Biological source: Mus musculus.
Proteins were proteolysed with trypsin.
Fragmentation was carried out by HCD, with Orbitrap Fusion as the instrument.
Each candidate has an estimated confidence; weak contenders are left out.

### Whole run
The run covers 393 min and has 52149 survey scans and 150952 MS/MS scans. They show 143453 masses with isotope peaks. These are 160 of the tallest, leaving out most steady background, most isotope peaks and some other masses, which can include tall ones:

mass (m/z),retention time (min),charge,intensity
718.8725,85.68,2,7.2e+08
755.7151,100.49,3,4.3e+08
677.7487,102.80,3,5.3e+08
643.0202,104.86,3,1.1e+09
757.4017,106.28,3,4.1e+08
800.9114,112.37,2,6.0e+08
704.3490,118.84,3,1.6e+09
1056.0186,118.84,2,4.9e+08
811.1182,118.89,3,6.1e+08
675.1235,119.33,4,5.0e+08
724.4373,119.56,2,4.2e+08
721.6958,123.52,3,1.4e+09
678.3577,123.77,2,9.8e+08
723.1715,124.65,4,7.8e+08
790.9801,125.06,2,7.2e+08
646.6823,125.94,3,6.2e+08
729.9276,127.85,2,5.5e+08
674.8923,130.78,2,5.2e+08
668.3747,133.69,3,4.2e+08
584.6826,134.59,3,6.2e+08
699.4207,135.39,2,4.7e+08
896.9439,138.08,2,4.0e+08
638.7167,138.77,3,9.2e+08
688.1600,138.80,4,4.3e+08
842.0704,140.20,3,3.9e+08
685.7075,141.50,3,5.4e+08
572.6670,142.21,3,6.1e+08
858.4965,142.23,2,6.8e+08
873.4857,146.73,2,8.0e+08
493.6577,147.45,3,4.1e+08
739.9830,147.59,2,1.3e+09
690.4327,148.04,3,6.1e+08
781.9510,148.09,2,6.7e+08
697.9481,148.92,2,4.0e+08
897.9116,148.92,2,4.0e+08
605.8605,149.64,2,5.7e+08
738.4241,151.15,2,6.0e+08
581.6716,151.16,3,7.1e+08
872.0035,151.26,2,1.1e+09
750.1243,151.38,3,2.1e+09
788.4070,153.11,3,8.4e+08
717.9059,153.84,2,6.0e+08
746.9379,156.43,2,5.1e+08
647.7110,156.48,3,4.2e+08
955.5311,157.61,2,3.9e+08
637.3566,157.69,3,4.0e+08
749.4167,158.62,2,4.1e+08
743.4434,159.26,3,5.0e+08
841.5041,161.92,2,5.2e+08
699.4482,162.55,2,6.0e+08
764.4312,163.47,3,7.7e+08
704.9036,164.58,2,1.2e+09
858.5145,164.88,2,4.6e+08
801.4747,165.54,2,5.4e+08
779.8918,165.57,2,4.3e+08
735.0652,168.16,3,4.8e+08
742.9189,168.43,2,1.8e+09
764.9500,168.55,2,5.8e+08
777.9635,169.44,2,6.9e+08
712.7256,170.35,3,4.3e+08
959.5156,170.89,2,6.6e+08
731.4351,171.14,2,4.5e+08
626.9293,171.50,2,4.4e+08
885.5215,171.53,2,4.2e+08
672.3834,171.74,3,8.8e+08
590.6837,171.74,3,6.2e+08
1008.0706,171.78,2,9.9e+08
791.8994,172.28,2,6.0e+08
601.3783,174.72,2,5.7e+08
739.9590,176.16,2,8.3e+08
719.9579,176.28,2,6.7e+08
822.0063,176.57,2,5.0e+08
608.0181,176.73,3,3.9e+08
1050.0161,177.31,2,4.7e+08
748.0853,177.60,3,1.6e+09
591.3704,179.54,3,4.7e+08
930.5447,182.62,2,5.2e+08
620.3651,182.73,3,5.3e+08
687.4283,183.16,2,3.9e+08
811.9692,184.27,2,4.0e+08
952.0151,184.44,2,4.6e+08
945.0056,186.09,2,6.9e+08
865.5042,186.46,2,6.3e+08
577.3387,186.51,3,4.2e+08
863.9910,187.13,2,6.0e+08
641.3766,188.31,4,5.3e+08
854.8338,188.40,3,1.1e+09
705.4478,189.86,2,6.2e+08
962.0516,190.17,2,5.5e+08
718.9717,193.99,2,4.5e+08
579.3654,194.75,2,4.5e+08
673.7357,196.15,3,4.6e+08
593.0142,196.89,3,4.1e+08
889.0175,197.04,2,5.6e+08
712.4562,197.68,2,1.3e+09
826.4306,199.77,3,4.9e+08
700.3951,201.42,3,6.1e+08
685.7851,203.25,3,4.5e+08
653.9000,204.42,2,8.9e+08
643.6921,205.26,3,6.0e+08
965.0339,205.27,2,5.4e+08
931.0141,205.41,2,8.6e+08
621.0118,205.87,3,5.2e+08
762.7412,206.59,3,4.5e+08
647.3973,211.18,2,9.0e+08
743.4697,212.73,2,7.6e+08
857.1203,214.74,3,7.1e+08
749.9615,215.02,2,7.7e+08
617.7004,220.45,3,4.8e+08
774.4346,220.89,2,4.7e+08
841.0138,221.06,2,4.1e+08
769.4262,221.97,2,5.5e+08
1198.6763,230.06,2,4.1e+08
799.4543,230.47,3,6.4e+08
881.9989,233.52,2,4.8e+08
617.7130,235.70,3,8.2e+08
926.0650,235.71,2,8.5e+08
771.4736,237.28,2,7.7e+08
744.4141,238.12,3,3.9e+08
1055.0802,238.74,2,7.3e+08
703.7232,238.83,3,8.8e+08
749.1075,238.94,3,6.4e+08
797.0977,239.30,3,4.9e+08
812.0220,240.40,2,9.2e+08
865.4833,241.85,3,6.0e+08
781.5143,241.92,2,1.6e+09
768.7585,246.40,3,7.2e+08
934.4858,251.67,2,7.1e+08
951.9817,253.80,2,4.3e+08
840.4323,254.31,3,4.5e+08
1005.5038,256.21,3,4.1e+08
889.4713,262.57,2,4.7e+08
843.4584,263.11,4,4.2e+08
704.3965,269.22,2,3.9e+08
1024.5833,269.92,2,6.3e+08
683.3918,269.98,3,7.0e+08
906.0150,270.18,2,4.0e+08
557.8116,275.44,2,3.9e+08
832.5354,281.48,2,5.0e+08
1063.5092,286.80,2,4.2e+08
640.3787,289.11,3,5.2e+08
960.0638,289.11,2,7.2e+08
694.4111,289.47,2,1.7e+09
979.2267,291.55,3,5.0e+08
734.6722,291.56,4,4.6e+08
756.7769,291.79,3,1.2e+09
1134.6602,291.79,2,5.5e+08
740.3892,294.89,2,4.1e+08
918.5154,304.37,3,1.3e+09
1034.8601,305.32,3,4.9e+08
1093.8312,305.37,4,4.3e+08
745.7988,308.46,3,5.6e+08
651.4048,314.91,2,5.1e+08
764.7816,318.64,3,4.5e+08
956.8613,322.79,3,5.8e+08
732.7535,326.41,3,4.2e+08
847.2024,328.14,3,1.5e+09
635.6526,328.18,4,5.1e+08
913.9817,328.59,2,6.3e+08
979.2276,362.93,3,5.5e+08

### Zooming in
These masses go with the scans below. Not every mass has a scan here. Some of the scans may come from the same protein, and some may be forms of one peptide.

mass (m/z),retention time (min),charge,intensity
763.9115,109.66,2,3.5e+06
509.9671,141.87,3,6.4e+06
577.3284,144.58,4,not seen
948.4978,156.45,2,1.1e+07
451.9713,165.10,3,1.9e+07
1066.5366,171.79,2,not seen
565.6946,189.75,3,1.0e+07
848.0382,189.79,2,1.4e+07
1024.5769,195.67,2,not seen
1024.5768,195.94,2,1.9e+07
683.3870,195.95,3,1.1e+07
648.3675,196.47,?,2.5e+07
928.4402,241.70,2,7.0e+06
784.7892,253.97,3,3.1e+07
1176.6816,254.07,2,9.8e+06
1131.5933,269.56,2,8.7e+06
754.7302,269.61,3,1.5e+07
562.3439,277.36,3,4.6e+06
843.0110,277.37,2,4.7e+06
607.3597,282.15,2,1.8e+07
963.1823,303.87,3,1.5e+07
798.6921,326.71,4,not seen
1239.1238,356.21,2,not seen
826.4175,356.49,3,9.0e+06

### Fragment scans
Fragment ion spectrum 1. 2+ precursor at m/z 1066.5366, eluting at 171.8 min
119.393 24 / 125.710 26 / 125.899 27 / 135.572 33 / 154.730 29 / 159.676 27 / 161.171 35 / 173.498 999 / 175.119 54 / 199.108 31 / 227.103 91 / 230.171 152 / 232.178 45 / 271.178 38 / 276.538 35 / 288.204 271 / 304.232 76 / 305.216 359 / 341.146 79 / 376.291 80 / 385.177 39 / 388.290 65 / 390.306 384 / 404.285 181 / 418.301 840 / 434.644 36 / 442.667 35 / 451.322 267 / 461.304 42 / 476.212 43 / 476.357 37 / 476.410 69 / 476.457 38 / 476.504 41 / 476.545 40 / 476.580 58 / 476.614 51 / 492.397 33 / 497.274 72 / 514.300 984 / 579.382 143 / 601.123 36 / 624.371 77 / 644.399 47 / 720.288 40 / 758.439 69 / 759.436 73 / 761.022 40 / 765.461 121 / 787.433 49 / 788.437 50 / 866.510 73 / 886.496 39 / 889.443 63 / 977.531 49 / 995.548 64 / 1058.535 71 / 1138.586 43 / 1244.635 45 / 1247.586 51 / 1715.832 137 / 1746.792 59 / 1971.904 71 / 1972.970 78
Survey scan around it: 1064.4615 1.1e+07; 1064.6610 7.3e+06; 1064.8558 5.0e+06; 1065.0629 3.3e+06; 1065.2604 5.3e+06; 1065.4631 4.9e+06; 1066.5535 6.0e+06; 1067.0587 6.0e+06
Peak labels:
- 175.119: y1+
- 288.204: y2+
- 514.300: y4+
- 889.443: y7+
- 404.285: b1+
- 461.304: b2+
- 624.371: b3+
- 787.433: b4+
- 886.496: b5+
- 1715.832: b12+
- 271.178: y2-NH3+
- 497.274: y4-NH3+
- 376.291: a1+
- 759.436: a4+
- 305.216: whole tag
- 788.437: b4+ isotope
Matches: {"[+304.2071]-VGYYVNNEYPDPELR": "99%"}

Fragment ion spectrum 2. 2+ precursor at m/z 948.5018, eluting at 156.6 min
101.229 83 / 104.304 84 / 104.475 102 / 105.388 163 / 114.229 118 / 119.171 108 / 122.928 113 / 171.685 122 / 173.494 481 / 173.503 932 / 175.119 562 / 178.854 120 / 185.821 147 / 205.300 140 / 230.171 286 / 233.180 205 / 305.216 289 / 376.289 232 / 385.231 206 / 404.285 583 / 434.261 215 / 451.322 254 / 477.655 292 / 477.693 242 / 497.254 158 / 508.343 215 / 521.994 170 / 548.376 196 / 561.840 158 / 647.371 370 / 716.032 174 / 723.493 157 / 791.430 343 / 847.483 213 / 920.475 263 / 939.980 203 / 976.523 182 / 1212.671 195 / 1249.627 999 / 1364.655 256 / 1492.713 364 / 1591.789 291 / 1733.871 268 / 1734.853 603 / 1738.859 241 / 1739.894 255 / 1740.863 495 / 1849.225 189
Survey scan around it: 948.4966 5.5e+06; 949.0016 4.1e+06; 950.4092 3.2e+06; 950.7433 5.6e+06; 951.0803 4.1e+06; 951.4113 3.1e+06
Peak labels:
- 175.119: y1+
- 791.430: y7+
- 920.475: y8+
- 1249.627: y11+
- 1364.655: y12+
- 1492.713: y13+
- 404.285: b1+
- 647.371: b3+
- 847.483: b5+
- 976.523: b6+
- 1591.789: b12-NH3+
- 376.289: a1+
- 939.980: precursor-NH3++
- 305.216: whole tag
Matches: {"[+304.2071]-VQDTVEESSESILR": "99%"}

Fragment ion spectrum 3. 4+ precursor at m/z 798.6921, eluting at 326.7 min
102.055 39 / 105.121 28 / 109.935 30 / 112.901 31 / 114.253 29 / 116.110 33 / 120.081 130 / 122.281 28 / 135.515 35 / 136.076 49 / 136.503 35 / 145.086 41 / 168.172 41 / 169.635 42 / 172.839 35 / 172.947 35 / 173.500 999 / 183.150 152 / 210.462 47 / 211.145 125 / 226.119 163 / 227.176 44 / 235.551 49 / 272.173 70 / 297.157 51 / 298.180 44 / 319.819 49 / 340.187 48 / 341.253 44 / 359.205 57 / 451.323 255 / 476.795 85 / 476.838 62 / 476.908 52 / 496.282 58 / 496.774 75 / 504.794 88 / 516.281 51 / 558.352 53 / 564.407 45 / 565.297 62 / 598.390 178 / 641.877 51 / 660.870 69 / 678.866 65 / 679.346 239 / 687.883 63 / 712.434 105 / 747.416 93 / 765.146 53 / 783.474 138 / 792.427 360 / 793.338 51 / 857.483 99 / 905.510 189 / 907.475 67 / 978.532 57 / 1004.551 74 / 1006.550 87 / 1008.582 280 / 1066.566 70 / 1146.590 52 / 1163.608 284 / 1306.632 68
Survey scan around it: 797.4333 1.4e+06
Peak labels:
- 451.323: y1+
- 598.390: y2+
- 712.434: y3+
- 783.474: y4+
- 1008.582: y6+
- 504.794: y6++
- 660.870: y9++
- 565.297: b2+
- 679.346: b3+
- 792.427: b4+
- 905.510: b5+
- 1163.608: b8+
- 496.282: y6-NH3++
- 1146.590: b8-NH3+
- 183.150: internal PL-CO
- 211.145: internal PL
- 226.119: internal QP
- 227.176: internal IL
- 297.157: internal PQA
- 102.055: E immonium
- 120.081: F immonium
Matches: {"[+304.2071]-MENILSGNPLLNLTGPSQPQANFK[+304.2071]": "90%"}

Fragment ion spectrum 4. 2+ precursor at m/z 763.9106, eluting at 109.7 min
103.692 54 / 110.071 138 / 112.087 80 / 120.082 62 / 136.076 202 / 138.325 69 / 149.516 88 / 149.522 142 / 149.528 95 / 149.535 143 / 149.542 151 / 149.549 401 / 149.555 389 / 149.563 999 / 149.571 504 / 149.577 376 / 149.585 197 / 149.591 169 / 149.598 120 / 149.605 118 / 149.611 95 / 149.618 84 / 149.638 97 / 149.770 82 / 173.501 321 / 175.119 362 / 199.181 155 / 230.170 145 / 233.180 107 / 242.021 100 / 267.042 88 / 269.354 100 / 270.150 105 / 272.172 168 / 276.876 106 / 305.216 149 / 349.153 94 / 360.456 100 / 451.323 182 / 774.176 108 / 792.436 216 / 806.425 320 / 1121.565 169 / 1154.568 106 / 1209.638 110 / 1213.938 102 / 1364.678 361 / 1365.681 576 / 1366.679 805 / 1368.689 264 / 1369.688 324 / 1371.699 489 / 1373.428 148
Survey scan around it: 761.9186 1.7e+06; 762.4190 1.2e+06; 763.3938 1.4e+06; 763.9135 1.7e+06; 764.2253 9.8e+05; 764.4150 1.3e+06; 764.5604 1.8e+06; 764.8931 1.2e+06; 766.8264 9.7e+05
Peak labels:
- 175.119: y1+
- 792.436: y7+
- 1121.565: y10+
- 806.425: b5+
- 1154.568: b8+
- 112.087: R-NH3 immonium
- 136.076: Y immonium
- 305.216: whole tag
Matches: {"[+304.2071]-TAEEAYNAVVR": "90%"}

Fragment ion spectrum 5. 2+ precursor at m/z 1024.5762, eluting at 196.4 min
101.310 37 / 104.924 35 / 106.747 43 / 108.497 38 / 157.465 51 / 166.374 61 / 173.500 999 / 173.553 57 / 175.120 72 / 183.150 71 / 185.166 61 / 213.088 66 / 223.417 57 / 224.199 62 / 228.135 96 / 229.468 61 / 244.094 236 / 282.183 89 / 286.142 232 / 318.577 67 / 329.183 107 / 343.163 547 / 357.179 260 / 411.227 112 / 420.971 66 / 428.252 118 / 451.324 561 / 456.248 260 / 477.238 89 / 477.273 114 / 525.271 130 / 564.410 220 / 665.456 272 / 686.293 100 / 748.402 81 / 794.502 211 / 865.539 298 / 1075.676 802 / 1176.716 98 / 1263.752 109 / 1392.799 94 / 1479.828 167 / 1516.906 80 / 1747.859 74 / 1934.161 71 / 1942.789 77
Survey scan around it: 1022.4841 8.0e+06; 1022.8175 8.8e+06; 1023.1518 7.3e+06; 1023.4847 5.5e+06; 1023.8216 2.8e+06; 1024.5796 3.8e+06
Peak labels:
- 451.324: y1+
- 564.410: y2+
- 665.456: y3+
- 794.502: y4+
- 865.539: y5+
- 1075.676: y7+
- 1176.716: y8+
- 1263.752: y9+
- 1392.799: y10+
- 1479.828: y11+
- 286.142: b3+
- 357.179: b4+
- 456.248: b5+
- 329.183: a4+
- 428.252: a5+
- 228.135: internal GAV
- 244.094: internal DGA
- 282.183: internal PIA
- 343.163: internal DGAV
- 411.227: internal PIAE
Matches: {"IDGAVISESTPIAETIK[+304.2071]": "99%"}

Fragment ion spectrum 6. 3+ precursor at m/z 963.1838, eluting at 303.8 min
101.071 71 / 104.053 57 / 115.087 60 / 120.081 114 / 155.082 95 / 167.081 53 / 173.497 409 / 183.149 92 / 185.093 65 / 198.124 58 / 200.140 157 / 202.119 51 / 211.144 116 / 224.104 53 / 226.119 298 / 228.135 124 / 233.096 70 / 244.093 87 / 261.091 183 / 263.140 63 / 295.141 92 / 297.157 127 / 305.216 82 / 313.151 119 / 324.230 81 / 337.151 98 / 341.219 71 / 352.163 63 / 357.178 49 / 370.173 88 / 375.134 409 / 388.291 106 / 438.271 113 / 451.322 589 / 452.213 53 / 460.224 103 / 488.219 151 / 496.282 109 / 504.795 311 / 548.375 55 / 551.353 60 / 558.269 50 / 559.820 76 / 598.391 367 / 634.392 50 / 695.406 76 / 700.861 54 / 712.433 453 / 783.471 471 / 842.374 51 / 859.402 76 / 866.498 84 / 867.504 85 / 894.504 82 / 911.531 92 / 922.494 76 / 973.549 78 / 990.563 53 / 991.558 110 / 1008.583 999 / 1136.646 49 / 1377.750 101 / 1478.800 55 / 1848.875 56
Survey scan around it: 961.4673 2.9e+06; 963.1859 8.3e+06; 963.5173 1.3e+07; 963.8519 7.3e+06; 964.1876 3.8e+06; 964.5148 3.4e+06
Against scan 3, the neutral mass is about 304.21 Da lighter. Shared peaks include that scan's y1+, y2+, y3+, y4+, y6+ and y6++. Moved by the same mass: that scan's b2+ to 261.091, b3+ to 375.134, b4+ to 488.219, b8+ to 859.402.
Peak labels:
- 451.322: y1+
- 598.391: y2+
- 712.433: y3+
- 783.471: y4+
- 911.531: y5+
- 1008.583: y6+
- 504.795: y6++
- 1136.646: y7+
- 1377.750: y10+
- 1478.800: y11+
- 261.091: b2+
- 375.134: b3+
- 488.219: b4+
- 859.402: b8+
- 695.406: y3-NH3+
- 894.504: y5-NH3+
- 991.558: y6-NH3+
- 496.282: y6-NH3++
- 842.374: b8-NH3+
- 233.096: a2+
- 460.224: a4+
- 155.082: internal GP
- 167.081: internal PS-H2O
- 183.149: internal PL-CO
- 185.093: internal PS
- 198.124: internal QP-CO
- 200.140: internal NI-CO
- 211.144: internal PL
- 226.119: internal QP
- 228.135: internal NI
- 244.093: internal EN
- 295.141: internal PSQ-H2O
- 297.157: internal PQA
- 313.151: internal PSQ
- 324.230: internal PLL
- 341.219: internal NIL
- 357.178: internal ENI
- 370.173: internal GPSQ
- 438.271: internal NPLL
- 551.353: internal PLLNL
- 558.269: internal PQANF
- 101.071: Q immonium
- 104.053: M immonium
- 120.081: F immonium
- 305.216: whole tag
Matches: {"MENILSGNPLLNLTGPSQPQANFK[+304.2071]": "99%"}

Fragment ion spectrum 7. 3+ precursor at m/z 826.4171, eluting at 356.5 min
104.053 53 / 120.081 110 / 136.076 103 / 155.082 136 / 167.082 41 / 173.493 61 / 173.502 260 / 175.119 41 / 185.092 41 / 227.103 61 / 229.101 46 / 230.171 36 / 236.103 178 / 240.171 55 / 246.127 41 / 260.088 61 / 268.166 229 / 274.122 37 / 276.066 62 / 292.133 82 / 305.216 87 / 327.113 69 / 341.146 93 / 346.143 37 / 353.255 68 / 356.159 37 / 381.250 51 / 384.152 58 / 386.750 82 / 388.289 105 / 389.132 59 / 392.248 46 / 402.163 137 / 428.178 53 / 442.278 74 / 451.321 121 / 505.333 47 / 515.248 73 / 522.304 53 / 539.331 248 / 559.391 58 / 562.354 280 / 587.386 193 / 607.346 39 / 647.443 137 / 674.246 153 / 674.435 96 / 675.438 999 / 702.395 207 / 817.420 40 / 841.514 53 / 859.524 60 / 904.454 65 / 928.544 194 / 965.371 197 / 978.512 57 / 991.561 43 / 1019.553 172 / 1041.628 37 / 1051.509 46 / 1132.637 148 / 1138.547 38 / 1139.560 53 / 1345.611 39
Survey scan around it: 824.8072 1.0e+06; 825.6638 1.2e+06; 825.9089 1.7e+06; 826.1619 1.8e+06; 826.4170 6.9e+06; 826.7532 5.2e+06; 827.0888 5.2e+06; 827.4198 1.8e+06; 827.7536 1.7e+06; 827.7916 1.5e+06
Peak labels:
- 292.133: y2+
- 965.371: y8+
- 1345.611: y12+
- 392.248: b1+
- 505.333: b2+
- 562.354: b3+
- 675.438: b4+
- 859.524: b6+
- 1019.553: b7+
- 1132.637: b8+
- 274.122: y2-H2O+
- 841.514: b6-H2O+
- 647.443: a4+
- 991.561: a7+
- 268.166: internal GLP
- 341.146: internal PEN
- 381.250: internal LGLP
- 428.178: internal PENS
- 607.346: internal PGLLPE
- 674.246: internal PENSMD
- 104.053: M immonium
- 305.216: whole tag
Matches: {"[+304.2071]-SLGLPSC[+57.0215]IPGLLPENSMDC[+57.0215]I": "90%"}

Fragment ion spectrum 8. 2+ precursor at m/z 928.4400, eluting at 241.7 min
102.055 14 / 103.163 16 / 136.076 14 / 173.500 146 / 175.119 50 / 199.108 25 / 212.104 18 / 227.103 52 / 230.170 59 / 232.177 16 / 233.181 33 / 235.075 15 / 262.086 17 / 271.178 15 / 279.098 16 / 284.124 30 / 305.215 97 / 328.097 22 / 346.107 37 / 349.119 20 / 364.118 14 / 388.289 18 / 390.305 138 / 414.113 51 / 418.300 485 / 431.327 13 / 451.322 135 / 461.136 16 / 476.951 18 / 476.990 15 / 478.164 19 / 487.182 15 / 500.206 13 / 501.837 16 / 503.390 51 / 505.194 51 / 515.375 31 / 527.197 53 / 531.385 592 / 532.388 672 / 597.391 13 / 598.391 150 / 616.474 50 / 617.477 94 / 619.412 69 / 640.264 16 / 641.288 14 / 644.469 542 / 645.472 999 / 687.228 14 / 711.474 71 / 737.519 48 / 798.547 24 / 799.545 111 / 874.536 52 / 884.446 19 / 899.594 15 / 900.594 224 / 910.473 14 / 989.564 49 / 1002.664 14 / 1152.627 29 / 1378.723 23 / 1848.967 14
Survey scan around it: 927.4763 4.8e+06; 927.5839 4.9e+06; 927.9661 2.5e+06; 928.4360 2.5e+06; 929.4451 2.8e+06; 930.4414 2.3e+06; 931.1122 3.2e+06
Peak labels:
- 451.322: y1+
- 598.391: y2+
- 711.474: y3+
- 874.536: y4+
- 989.564: y5+
- 1152.627: y6+
- 1378.723: y8+
- 364.118: b3+
- 478.164: b4+
- 346.107: b3-H2O+
- 461.136: b4-NH3+
- 687.228: b6-NH3+
- 102.055: a1+
- 136.076: Y immonium
- 305.215: whole tag
Matches: {"[+42.0106]-SSM[+15.9949]NPEYDYLFK[+304.2071]": "90%"}

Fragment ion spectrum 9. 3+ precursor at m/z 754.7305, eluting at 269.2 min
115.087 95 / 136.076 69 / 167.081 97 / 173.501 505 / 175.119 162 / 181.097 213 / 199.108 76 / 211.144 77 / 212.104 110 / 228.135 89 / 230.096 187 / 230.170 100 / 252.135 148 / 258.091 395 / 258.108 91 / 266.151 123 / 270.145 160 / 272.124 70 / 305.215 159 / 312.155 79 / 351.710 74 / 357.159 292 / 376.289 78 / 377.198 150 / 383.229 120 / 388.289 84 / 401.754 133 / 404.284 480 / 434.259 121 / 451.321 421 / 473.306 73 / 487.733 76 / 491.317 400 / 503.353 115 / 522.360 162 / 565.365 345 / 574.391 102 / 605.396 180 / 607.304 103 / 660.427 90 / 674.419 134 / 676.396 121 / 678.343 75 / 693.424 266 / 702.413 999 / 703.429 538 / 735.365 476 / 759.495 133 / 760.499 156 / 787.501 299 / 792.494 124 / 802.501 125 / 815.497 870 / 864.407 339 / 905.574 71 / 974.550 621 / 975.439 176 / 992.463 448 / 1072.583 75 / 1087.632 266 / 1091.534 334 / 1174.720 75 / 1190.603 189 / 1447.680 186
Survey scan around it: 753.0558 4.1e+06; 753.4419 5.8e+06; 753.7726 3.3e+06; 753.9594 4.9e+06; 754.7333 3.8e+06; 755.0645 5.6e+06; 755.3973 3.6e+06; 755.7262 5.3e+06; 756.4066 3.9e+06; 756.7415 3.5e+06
Peak labels:
- 175.119: y1+
- 377.198: y3+
- 607.304: y5+
- 678.343: y6+
- 735.365: y7+
- 864.407: y8+
- 992.463: y9+
- 1091.534: y10+
- 1190.603: y11+
- 1447.680: y13+
- 404.284: b1+
- 491.317: b2+
- 702.413: b4+
- 815.497: b5+
- 1072.583: b7+
- 975.439: y9-NH3+
- 487.733: y9-H2O++
- 473.306: b2-H2O+
- 376.289: a1+
- 674.419: a4+
- 787.501: a5+
- 211.144: internal LP
- 212.104: internal PN
- 228.135: internal NL
- 230.096: internal PC[+57.0215]-CO
- 258.091: internal PC[+57.0215]
- 258.108: internal QE
- 357.159: internal PC[+57.0215]V
- 305.215: whole tag
Matches: {"[+304.2071]-VSPNLPC[+57.0215]VVQEGAMVMAR": "99%"}
Likely co-fragmented peptide: [+304.2071]-VVAEVGDIPTALVQNK[+304.2071] (3+), giving y1+ 451.321, b2+ 503.353, y2+ 565.365, b3+ 574.391, y3+ 693.424, b4+ 703.429, y4+ 792.494, b5+ 802.501, y5+ 905.574, b7+ 974.550, b8+ 1087.632, y8+ 1174.720

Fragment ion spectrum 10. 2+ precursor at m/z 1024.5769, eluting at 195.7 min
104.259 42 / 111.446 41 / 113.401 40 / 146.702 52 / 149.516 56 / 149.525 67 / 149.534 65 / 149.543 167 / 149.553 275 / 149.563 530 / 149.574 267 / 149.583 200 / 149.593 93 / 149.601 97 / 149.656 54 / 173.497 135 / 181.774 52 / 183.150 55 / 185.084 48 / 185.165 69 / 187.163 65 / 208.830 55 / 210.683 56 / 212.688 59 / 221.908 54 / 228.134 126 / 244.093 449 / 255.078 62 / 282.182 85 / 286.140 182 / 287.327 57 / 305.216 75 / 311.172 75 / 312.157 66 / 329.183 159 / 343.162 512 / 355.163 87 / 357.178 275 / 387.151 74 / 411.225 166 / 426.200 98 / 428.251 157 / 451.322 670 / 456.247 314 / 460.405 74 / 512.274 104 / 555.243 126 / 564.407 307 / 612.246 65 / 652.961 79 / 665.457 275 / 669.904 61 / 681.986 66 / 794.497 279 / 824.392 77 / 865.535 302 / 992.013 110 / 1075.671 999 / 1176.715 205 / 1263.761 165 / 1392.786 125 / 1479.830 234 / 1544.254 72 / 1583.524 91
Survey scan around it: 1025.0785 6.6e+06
Same precursor as scan 5. Shared peaks include that scan's y3+, y4+, y5+, y7+, y8+, y9+, y10+ and y11+.
Peak labels:
- 451.322: y1+
- 564.407: y2+
- 665.457: y3+
- 794.497: y4+
- 865.535: y5+
- 1075.671: y7+
- 1176.715: y8+
- 1263.761: y9+
- 1392.786: y10+
- 1479.830: y11+
- 286.140: b3+
- 357.178: b4+
- 456.247: b5+
- 329.183: a4+
- 428.251: a5+
- 228.134: internal GAV
- 244.093: internal DGA
- 282.182: internal PIA
- 343.162: internal DGAV
- 411.225: internal PIAE
- 512.274: internal PIAET
- 305.216: whole tag
Matches: {"IDGAVISESTPIAETIK[+304.2071]": "99%"}

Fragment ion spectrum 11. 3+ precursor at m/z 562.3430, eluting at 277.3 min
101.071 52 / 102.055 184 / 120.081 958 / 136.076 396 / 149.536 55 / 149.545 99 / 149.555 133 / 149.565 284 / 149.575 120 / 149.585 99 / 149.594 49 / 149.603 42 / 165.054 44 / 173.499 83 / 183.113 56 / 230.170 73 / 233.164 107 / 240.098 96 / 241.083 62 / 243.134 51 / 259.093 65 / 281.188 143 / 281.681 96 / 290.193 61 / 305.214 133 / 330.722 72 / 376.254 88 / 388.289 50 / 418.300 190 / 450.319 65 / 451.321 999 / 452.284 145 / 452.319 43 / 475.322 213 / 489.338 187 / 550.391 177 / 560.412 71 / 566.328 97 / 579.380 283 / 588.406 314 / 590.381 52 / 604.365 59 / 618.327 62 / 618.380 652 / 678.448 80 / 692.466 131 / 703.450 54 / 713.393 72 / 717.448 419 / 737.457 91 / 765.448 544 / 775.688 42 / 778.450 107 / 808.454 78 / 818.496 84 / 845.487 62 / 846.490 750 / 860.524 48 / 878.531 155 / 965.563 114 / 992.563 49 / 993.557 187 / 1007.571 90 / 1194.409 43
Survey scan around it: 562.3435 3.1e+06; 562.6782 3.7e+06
Peak labels:
- 451.321: y1+
- 579.380: y2+
- 290.193: y2++
- 692.466: y3+
- 418.300: b1+
- 475.322: b2+
- 588.406: b3+
- 717.448: b4+
- 846.490: b5+
- 993.557: b6+
- 281.681: y2-NH3++
- 560.412: a3+
- 818.496: a5+
- 965.563: a6+
- 241.083: internal EE-H2O
- 243.134: internal LE
- 259.093: internal EE
- 101.071: Q immonium
- 102.055: E immonium
- 120.081: F immonium
- 305.214: whole tag
Matches: {"[+304.2071]-LGLEEFLQK[+304.2071]": "99%"}

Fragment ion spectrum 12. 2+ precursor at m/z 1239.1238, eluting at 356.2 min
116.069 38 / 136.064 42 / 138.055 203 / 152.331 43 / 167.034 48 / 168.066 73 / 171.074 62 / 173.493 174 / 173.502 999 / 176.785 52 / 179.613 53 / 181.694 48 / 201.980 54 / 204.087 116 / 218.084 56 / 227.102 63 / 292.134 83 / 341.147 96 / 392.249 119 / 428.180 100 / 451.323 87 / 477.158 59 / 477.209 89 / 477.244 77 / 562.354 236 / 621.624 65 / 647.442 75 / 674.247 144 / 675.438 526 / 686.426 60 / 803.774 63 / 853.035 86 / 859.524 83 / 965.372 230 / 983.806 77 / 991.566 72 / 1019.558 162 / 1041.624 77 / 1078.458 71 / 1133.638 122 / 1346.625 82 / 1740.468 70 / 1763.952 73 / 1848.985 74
The same neutral mass as scan 7, at another charge and at about the same time. The peaks in common include scan 7's b1+, b3+, b4+, b6+, b7+, y2+ and y8+.
Peak labels:
- 292.134: y2+
- 965.372: y8+
- 1078.458: y9+
- 392.249: b1+
- 562.354: b3+
- 675.438: b4+
- 859.524: b6+
- 1019.558: b7+
- 647.442: a4+
- 991.566: a7+
- 341.147: internal PEN
- 428.180: internal PENS
- 674.247: internal PENSMD
Matches: {"[+304.2071]-SLGLPSC[+57.0215]IPGLLPENSMDC[+57.0215]I": "90%"}

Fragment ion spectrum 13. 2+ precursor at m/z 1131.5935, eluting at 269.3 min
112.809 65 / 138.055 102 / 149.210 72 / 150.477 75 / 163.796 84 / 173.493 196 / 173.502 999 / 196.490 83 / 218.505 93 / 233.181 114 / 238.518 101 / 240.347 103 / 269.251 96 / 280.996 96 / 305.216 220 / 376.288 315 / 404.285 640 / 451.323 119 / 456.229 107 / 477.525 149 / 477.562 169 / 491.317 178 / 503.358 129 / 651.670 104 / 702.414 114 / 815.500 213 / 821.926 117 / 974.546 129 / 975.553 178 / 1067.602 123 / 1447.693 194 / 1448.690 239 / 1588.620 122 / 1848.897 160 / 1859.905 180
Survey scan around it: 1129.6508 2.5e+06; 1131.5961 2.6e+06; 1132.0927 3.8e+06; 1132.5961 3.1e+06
The same neutral mass as scan 9, in a different charge state and at about the same time. Shared peaks include scan 9's b1+, b2+, b4+, b5+ and y13+.
Peak labels:
- 1447.693: y13+
- 404.285: b1+
- 491.317: b2+
- 702.414: b4+
- 815.500: b5+
- 376.288: a1+
- 456.229: internal PC[+57.0215]VV
- 305.216: whole tag
- 1448.690: y13+ isotope
Matches: {"[+304.2071]-VSPNLPC[+57.0215]VVQEGAMVMAR": "60%"}

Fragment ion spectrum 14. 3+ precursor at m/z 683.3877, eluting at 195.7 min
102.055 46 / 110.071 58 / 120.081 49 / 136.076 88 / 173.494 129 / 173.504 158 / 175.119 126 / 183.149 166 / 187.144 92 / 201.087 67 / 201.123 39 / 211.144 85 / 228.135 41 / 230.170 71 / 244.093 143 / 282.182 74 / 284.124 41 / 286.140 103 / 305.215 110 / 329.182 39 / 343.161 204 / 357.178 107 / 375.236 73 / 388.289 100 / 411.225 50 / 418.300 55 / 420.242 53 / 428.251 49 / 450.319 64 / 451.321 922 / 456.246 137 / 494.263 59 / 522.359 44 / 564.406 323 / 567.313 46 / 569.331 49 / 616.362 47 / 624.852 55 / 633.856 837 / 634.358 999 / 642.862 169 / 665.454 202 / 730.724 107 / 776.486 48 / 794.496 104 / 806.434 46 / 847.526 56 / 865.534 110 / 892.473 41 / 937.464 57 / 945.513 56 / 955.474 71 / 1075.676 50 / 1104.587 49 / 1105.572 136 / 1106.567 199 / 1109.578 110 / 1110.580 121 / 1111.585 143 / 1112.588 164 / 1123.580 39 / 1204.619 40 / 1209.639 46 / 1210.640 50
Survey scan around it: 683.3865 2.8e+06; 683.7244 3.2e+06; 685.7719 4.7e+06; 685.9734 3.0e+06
The same neutral mass as scan 10, in a different charge state and at about the same time. The peaks in common include scan 10's b4+, b5+, y1+, y2+, y3+, y4+, y5+ and y7+.
Peak labels:
- 451.321: y1+
- 564.406: y2+
- 665.454: y3+
- 794.496: y4+
- 865.534: y5+
- 1075.676: y7+
- 286.140: b3+
- 357.178: b4+
- 456.246: b5+
- 569.331: b6+
- 776.486: y4-H2O+
- 847.526: y5-H2O+
- 955.474: b10-H2O+
- 201.123: a2+
- 329.182: a4+
- 428.251: a5+
- 228.135: internal GAV
- 244.093: internal DGA
- 282.182: internal PIA
- 343.161: internal DGAV
- 411.225: internal PIAE
- 102.055: E immonium
- 305.215: whole tag
Matches: {"IDGAVISESTPIAETIK[+304.2071]": "99%"}

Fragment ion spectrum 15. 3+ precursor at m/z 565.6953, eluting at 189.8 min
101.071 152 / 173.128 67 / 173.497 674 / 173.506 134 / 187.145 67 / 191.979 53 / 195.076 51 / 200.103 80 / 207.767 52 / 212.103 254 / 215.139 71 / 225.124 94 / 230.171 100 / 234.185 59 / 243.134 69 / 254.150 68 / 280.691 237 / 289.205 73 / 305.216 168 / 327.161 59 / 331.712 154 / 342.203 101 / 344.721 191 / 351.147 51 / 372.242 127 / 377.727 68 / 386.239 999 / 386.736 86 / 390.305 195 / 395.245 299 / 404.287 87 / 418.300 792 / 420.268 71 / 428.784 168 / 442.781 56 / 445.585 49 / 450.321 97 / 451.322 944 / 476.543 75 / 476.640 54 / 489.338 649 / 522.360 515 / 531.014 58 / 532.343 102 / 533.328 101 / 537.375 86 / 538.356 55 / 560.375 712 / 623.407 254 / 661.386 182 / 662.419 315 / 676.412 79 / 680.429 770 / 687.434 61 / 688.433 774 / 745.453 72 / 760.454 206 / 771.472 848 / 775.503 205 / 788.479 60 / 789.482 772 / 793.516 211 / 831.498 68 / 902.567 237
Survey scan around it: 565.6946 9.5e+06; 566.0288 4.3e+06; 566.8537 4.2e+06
Peak labels:
- 451.322: y1+
- 522.360: y2+
- 623.407: y3+
- 680.429: y4+
- 793.516: y5+
- 418.300: b1+
- 489.338: b2+
- 560.375: b3+
- 688.433: b4+
- 789.482: b5+
- 902.567: b6+
- 662.419: y4-H2O+
- 331.712: y4-H2O++
- 775.503: y5-H2O+
- 771.472: b5-H2O+
- 390.305: a1+
- 187.145: internal TL-CO
- 200.103: internal AQ
- 215.139: internal TL
- 101.071: Q immonium
- 305.216: whole tag
Matches: {"[+304.2071]-IAAQTLLGTAK[+304.2071]": "99%"}

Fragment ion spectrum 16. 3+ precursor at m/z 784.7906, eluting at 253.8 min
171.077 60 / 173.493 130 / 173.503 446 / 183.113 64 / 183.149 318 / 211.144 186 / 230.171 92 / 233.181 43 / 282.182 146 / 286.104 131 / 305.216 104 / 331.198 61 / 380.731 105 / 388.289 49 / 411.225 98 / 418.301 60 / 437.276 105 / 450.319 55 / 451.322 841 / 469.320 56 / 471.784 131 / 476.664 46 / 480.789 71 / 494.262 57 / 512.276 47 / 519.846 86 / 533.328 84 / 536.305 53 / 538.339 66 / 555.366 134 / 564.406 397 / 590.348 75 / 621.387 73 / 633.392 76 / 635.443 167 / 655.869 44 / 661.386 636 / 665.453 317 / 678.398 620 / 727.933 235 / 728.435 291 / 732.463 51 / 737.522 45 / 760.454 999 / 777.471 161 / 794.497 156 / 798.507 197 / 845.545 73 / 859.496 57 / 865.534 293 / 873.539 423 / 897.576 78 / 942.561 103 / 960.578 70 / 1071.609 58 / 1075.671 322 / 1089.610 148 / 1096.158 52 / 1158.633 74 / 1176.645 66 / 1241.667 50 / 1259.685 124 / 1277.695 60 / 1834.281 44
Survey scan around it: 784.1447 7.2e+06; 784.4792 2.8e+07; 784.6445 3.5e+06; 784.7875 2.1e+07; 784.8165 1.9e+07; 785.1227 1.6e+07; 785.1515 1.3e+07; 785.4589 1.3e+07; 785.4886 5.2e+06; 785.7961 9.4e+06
Against scan 14, this peptide measures about 304.21 Da heavier. Recurring here: scan 14's y1+, y2+, y3+, y4+, y5+ and y7+. Shifted by that mass: that scan's b3+ to 590.348, b4+ to 661.386, b5+ to 760.454, b6+ to 873.539.
Peak labels:
- 451.322: y1+
- 564.406: y2+
- 665.453: y3+
- 794.497: y4+
- 865.534: y5+
- 1075.671: y7+
- 538.339: y7++
- 418.301: b1+
- 533.328: b2+
- 590.348: b3+
- 661.386: b4+
- 760.454: b5+
- 873.539: b6+
- 960.578: b7+
- 1089.610: b8+
- 1176.645: b9+
- 1277.695: b10+
- 777.471: y4-NH3+
- 942.561: b7-H2O+
- 1071.609: b8-H2O+
- 1158.633: b9-H2O+
- 1259.685: b10-H2O+
- 633.392: a4+
- 732.463: a5+
- 845.545: a6+
- 183.149: internal PI-CO
- 211.144: internal PI
- 282.182: internal PIA
- 411.225: internal PIAE
- 512.276: internal PIAET
- 305.216: whole tag
Matches: {"[+304.2071]-IDGAVISESTPIAETIK[+304.2071]": "99%"}

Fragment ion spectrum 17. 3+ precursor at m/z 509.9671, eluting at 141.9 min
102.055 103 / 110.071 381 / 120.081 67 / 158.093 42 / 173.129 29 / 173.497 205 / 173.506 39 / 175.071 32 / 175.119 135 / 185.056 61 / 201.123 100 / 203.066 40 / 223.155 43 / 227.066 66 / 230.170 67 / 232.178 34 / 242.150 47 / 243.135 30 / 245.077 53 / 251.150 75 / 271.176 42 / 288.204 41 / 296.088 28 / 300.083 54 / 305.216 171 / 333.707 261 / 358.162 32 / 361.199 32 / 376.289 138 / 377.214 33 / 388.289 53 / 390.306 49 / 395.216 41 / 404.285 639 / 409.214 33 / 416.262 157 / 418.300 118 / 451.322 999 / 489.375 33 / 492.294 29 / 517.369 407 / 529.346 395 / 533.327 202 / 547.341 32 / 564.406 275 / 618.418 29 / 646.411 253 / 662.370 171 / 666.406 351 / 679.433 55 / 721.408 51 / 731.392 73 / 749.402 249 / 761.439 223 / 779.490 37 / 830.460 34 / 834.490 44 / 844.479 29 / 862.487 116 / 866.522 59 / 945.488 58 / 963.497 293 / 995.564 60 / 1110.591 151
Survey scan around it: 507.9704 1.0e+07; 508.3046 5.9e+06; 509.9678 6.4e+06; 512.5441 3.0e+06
Peak labels:
- 175.119: y1+
- 288.204: y2+
- 416.262: y3+
- 529.346: y4+
- 666.406: y5+
- 333.707: y5++
- 779.490: y6+
- 866.522: y7+
- 995.564: y8+
- 1110.591: y9+
- 418.300: b1+
- 533.327: b2+
- 662.370: b3+
- 749.402: b4+
- 862.487: b5+
- 158.093: y1-NH3+
- 271.176: y2-NH3+
- 731.392: b4-H2O+
- 844.479: b5-H2O+
- 390.306: a1+
- 721.408: a4+
- 834.490: a5+
- 492.294: internal IHLQ
- 102.055: E immonium
- 110.071: H immonium
- 305.216: whole tag
Matches: {"[+304.2071]-IDESIHLQLR": "99%"}
Likely co-fragmented peptide: [+304.2071]-VLEDSDLK[+304.2071] (3+), giving y1+ 451.322, b2+ 517.369, y2+ 564.406, b3+ 646.411, y3+ 679.433, b4+ 761.439, b6+ 963.497

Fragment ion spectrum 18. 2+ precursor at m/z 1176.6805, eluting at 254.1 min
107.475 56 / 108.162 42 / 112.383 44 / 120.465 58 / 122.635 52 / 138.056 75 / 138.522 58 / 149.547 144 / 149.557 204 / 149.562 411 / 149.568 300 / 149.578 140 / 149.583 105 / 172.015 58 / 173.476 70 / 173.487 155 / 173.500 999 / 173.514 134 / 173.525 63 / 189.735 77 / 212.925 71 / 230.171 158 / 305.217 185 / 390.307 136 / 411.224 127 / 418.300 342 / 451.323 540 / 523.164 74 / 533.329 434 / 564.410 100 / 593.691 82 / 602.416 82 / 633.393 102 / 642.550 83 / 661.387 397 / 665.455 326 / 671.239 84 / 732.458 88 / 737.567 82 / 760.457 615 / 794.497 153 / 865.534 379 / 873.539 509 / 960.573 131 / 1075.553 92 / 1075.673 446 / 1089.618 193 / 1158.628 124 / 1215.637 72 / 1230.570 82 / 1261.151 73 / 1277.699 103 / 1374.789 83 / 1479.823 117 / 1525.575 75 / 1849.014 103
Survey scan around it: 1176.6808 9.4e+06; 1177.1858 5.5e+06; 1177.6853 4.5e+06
Same neutral mass as scan 16, in a different charge state and at about the same time. Shared peaks include that scan's b8+, b10+, y1+, y2+, y3+, y4+, y5+ and y7+.
Peak labels:
- 451.323: y1+
- 564.410: y2+
- 665.455: y3+
- 794.497: y4+
- 865.534: y5+
- 1075.673: y7+
- 1479.823: y11+
- 418.300: b1+
- 533.329: b2+
- 661.387: b4+
- 760.457: b5+
- 873.539: b6+
- 960.573: b7+
- 1089.618: b8+
- 1277.699: b10+
- 1374.789: y10-H2O+
- 1158.628: b9-H2O+
- 390.307: a1+
- 633.393: a4+
- 732.458: a5+
- 411.224: internal PIAE
- 305.217: whole tag
Matches: {"[+304.2071]-IDGAVISESTPIAETIK[+304.2071]": "99%"}

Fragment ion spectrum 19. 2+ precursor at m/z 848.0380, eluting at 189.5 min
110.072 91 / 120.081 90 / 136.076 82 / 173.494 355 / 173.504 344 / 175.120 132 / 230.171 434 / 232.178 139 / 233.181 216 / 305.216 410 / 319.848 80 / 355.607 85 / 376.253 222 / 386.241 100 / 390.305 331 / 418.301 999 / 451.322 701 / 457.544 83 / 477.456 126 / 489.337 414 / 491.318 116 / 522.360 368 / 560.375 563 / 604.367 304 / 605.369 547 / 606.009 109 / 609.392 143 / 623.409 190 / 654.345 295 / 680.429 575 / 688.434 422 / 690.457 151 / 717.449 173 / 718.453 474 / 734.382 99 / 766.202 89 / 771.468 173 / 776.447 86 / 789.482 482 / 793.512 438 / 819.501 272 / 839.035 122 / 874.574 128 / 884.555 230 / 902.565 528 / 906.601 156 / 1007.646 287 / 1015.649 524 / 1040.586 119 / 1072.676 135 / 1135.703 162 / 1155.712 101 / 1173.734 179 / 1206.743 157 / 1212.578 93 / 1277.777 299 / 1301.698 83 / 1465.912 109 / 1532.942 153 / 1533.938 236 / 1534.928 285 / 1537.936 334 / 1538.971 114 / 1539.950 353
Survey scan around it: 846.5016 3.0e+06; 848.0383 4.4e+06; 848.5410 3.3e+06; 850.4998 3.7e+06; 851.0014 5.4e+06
Same neutral mass as scan 15, in a different charge state and at about the same time. Recurring here: scan 15's b4+, b5+, b6+, y1+, y2+, y3+, y4+ and y5+.
Peak labels:
- 451.322: y1+
- 522.360: y2+
- 623.409: y3+
- 680.429: y4+
- 793.512: y5+
- 906.601: y6+
- 1007.646: y7+
- 1135.703: y8+
- 1206.743: y9+
- 1277.777: y10+
- 418.301: b1+
- 489.337: b2+
- 560.375: b3+
- 688.434: b4+
- 789.482: b5+
- 902.565: b6+
- 1015.649: b7+
- 1072.676: b8+
- 771.468: b5-H2O+
- 884.555: b6-H2O+
- 1155.712: b9-H2O+
- 390.305: a1+
- 874.574: a6+
- 839.035: precursor-H2O++
- 305.216: whole tag
Matches: {"[+304.2071]-IAAQTLLGTAK[+304.2071]": "99%"}

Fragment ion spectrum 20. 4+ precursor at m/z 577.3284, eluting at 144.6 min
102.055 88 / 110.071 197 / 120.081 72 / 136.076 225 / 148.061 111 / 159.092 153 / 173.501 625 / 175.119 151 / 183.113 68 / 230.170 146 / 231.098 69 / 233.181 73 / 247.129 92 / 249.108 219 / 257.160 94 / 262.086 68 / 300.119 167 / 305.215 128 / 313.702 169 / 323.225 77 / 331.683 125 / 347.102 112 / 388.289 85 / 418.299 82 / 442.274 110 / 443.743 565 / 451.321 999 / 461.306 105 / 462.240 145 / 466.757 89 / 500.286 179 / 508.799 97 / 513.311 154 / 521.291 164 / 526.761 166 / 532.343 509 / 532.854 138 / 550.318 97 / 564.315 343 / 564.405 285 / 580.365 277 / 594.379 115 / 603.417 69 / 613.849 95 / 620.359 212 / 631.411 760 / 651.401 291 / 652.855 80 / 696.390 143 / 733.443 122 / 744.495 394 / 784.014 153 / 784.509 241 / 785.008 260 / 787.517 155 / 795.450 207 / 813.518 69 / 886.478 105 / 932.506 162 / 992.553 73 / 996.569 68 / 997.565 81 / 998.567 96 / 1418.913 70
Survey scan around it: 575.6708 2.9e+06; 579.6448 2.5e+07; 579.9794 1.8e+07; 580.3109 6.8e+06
Peak labels:
- 451.321: y1+
- 580.365: y2+
- 651.401: y3+
- 513.311: b2+
- 257.160: b2++
- 313.702: b3++
- 886.478: b5+
- 443.743: b5++
- 500.286: b6++
- 564.315: b7++
- 613.849: b8++
- 733.443: y4-NH3+
- 102.055: E immonium
- 110.071: H immonium
- 305.215: whole tag
Matches: {"[+304.2071]-AHLMEIQVNGGTVAEK[+304.2071] picked at isotope +1": "90%"}

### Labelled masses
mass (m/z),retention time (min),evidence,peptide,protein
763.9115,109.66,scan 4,[+304.2071]-TAEEAYNAVVR,Fmnl3
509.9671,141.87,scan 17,[+304.2071]-IDESIHLQLR,Eif3l
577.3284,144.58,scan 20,[+304.2071]-AHLMEIQVNGGTVAEK[+304.2071] picked at isotope +1,Rpl3
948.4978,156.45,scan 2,[+304.2071]-VQDTVEESSESILR,Ptpn2
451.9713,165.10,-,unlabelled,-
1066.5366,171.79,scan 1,[+304.2071]-VGYYVNNEYPDPELR,Asf1b
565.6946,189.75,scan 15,[+304.2071]-IAAQTLLGTAK[+304.2071],Pycr3
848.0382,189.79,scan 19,[+304.2071]-IAAQTLLGTAK[+304.2071],Pycr3
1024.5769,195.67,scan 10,IDGAVISESTPIAETIK[+304.2071],Tmpo
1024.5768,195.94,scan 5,IDGAVISESTPIAETIK[+304.2071],Tmpo
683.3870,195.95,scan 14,IDGAVISESTPIAETIK[+304.2071],Tmpo
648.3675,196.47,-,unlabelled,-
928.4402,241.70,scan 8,[+42.0106]-SSM[+15.9949]NPEYDYLFK[+304.2071],Rab1a
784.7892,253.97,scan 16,[+304.2071]-IDGAVISESTPIAETIK[+304.2071],Tmpo
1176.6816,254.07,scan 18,[+304.2071]-IDGAVISESTPIAETIK[+304.2071],Tmpo
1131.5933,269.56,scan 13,[+304.2071]-VSPNLPC[+57.0215]VVQEGAMVMAR (uncertain),"Pycr3, if the peptide is right"
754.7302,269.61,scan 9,[+304.2071]-VSPNLPC[+57.0215]VVQEGAMVMAR,Pycr3
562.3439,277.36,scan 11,[+304.2071]-LGLEEFLQK[+304.2071],Fmnl3
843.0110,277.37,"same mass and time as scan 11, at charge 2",[+304.2071]-LGLEEFLQK[+304.2071],Fmnl3
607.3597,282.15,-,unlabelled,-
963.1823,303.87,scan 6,MENILSGNPLLNLTGPSQPQANFK[+304.2071],Cwc15
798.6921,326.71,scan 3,[+304.2071]-MENILSGNPLLNLTGPSQPQANFK[+304.2071],Cwc15
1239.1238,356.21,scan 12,[+304.2071]-SLGLPSC[+57.0215]IPGLLPENSMDC[+57.0215]I,Asf1b
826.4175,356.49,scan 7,[+304.2071]-SLGLPSC[+57.0215]IPGLLPENSMDC[+57.0215]I,Asf1b

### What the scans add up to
- Scans 1, 7 and 12: 2 peptides of Histone chaperone ASF1B (Asf1b, Q9DAP7). These scans cover residues 109-123 and 183-202 of its 202 residues.
- Scans 4 and 11: 2 peptides of Formin-like protein 3 (Fmnl3, Q6ZPF4). These scans cover residues 350-358 and 890-900 of its 1028 residues.
- Scans 9, 15 and 19: 2 peptides of Pyrroline-5-carboxylate reductase 3 (Pycr3, Q9DCC4). These scans cover residues 123-140 and 208-218 of its 274 residues. Scan 13 may belong here too.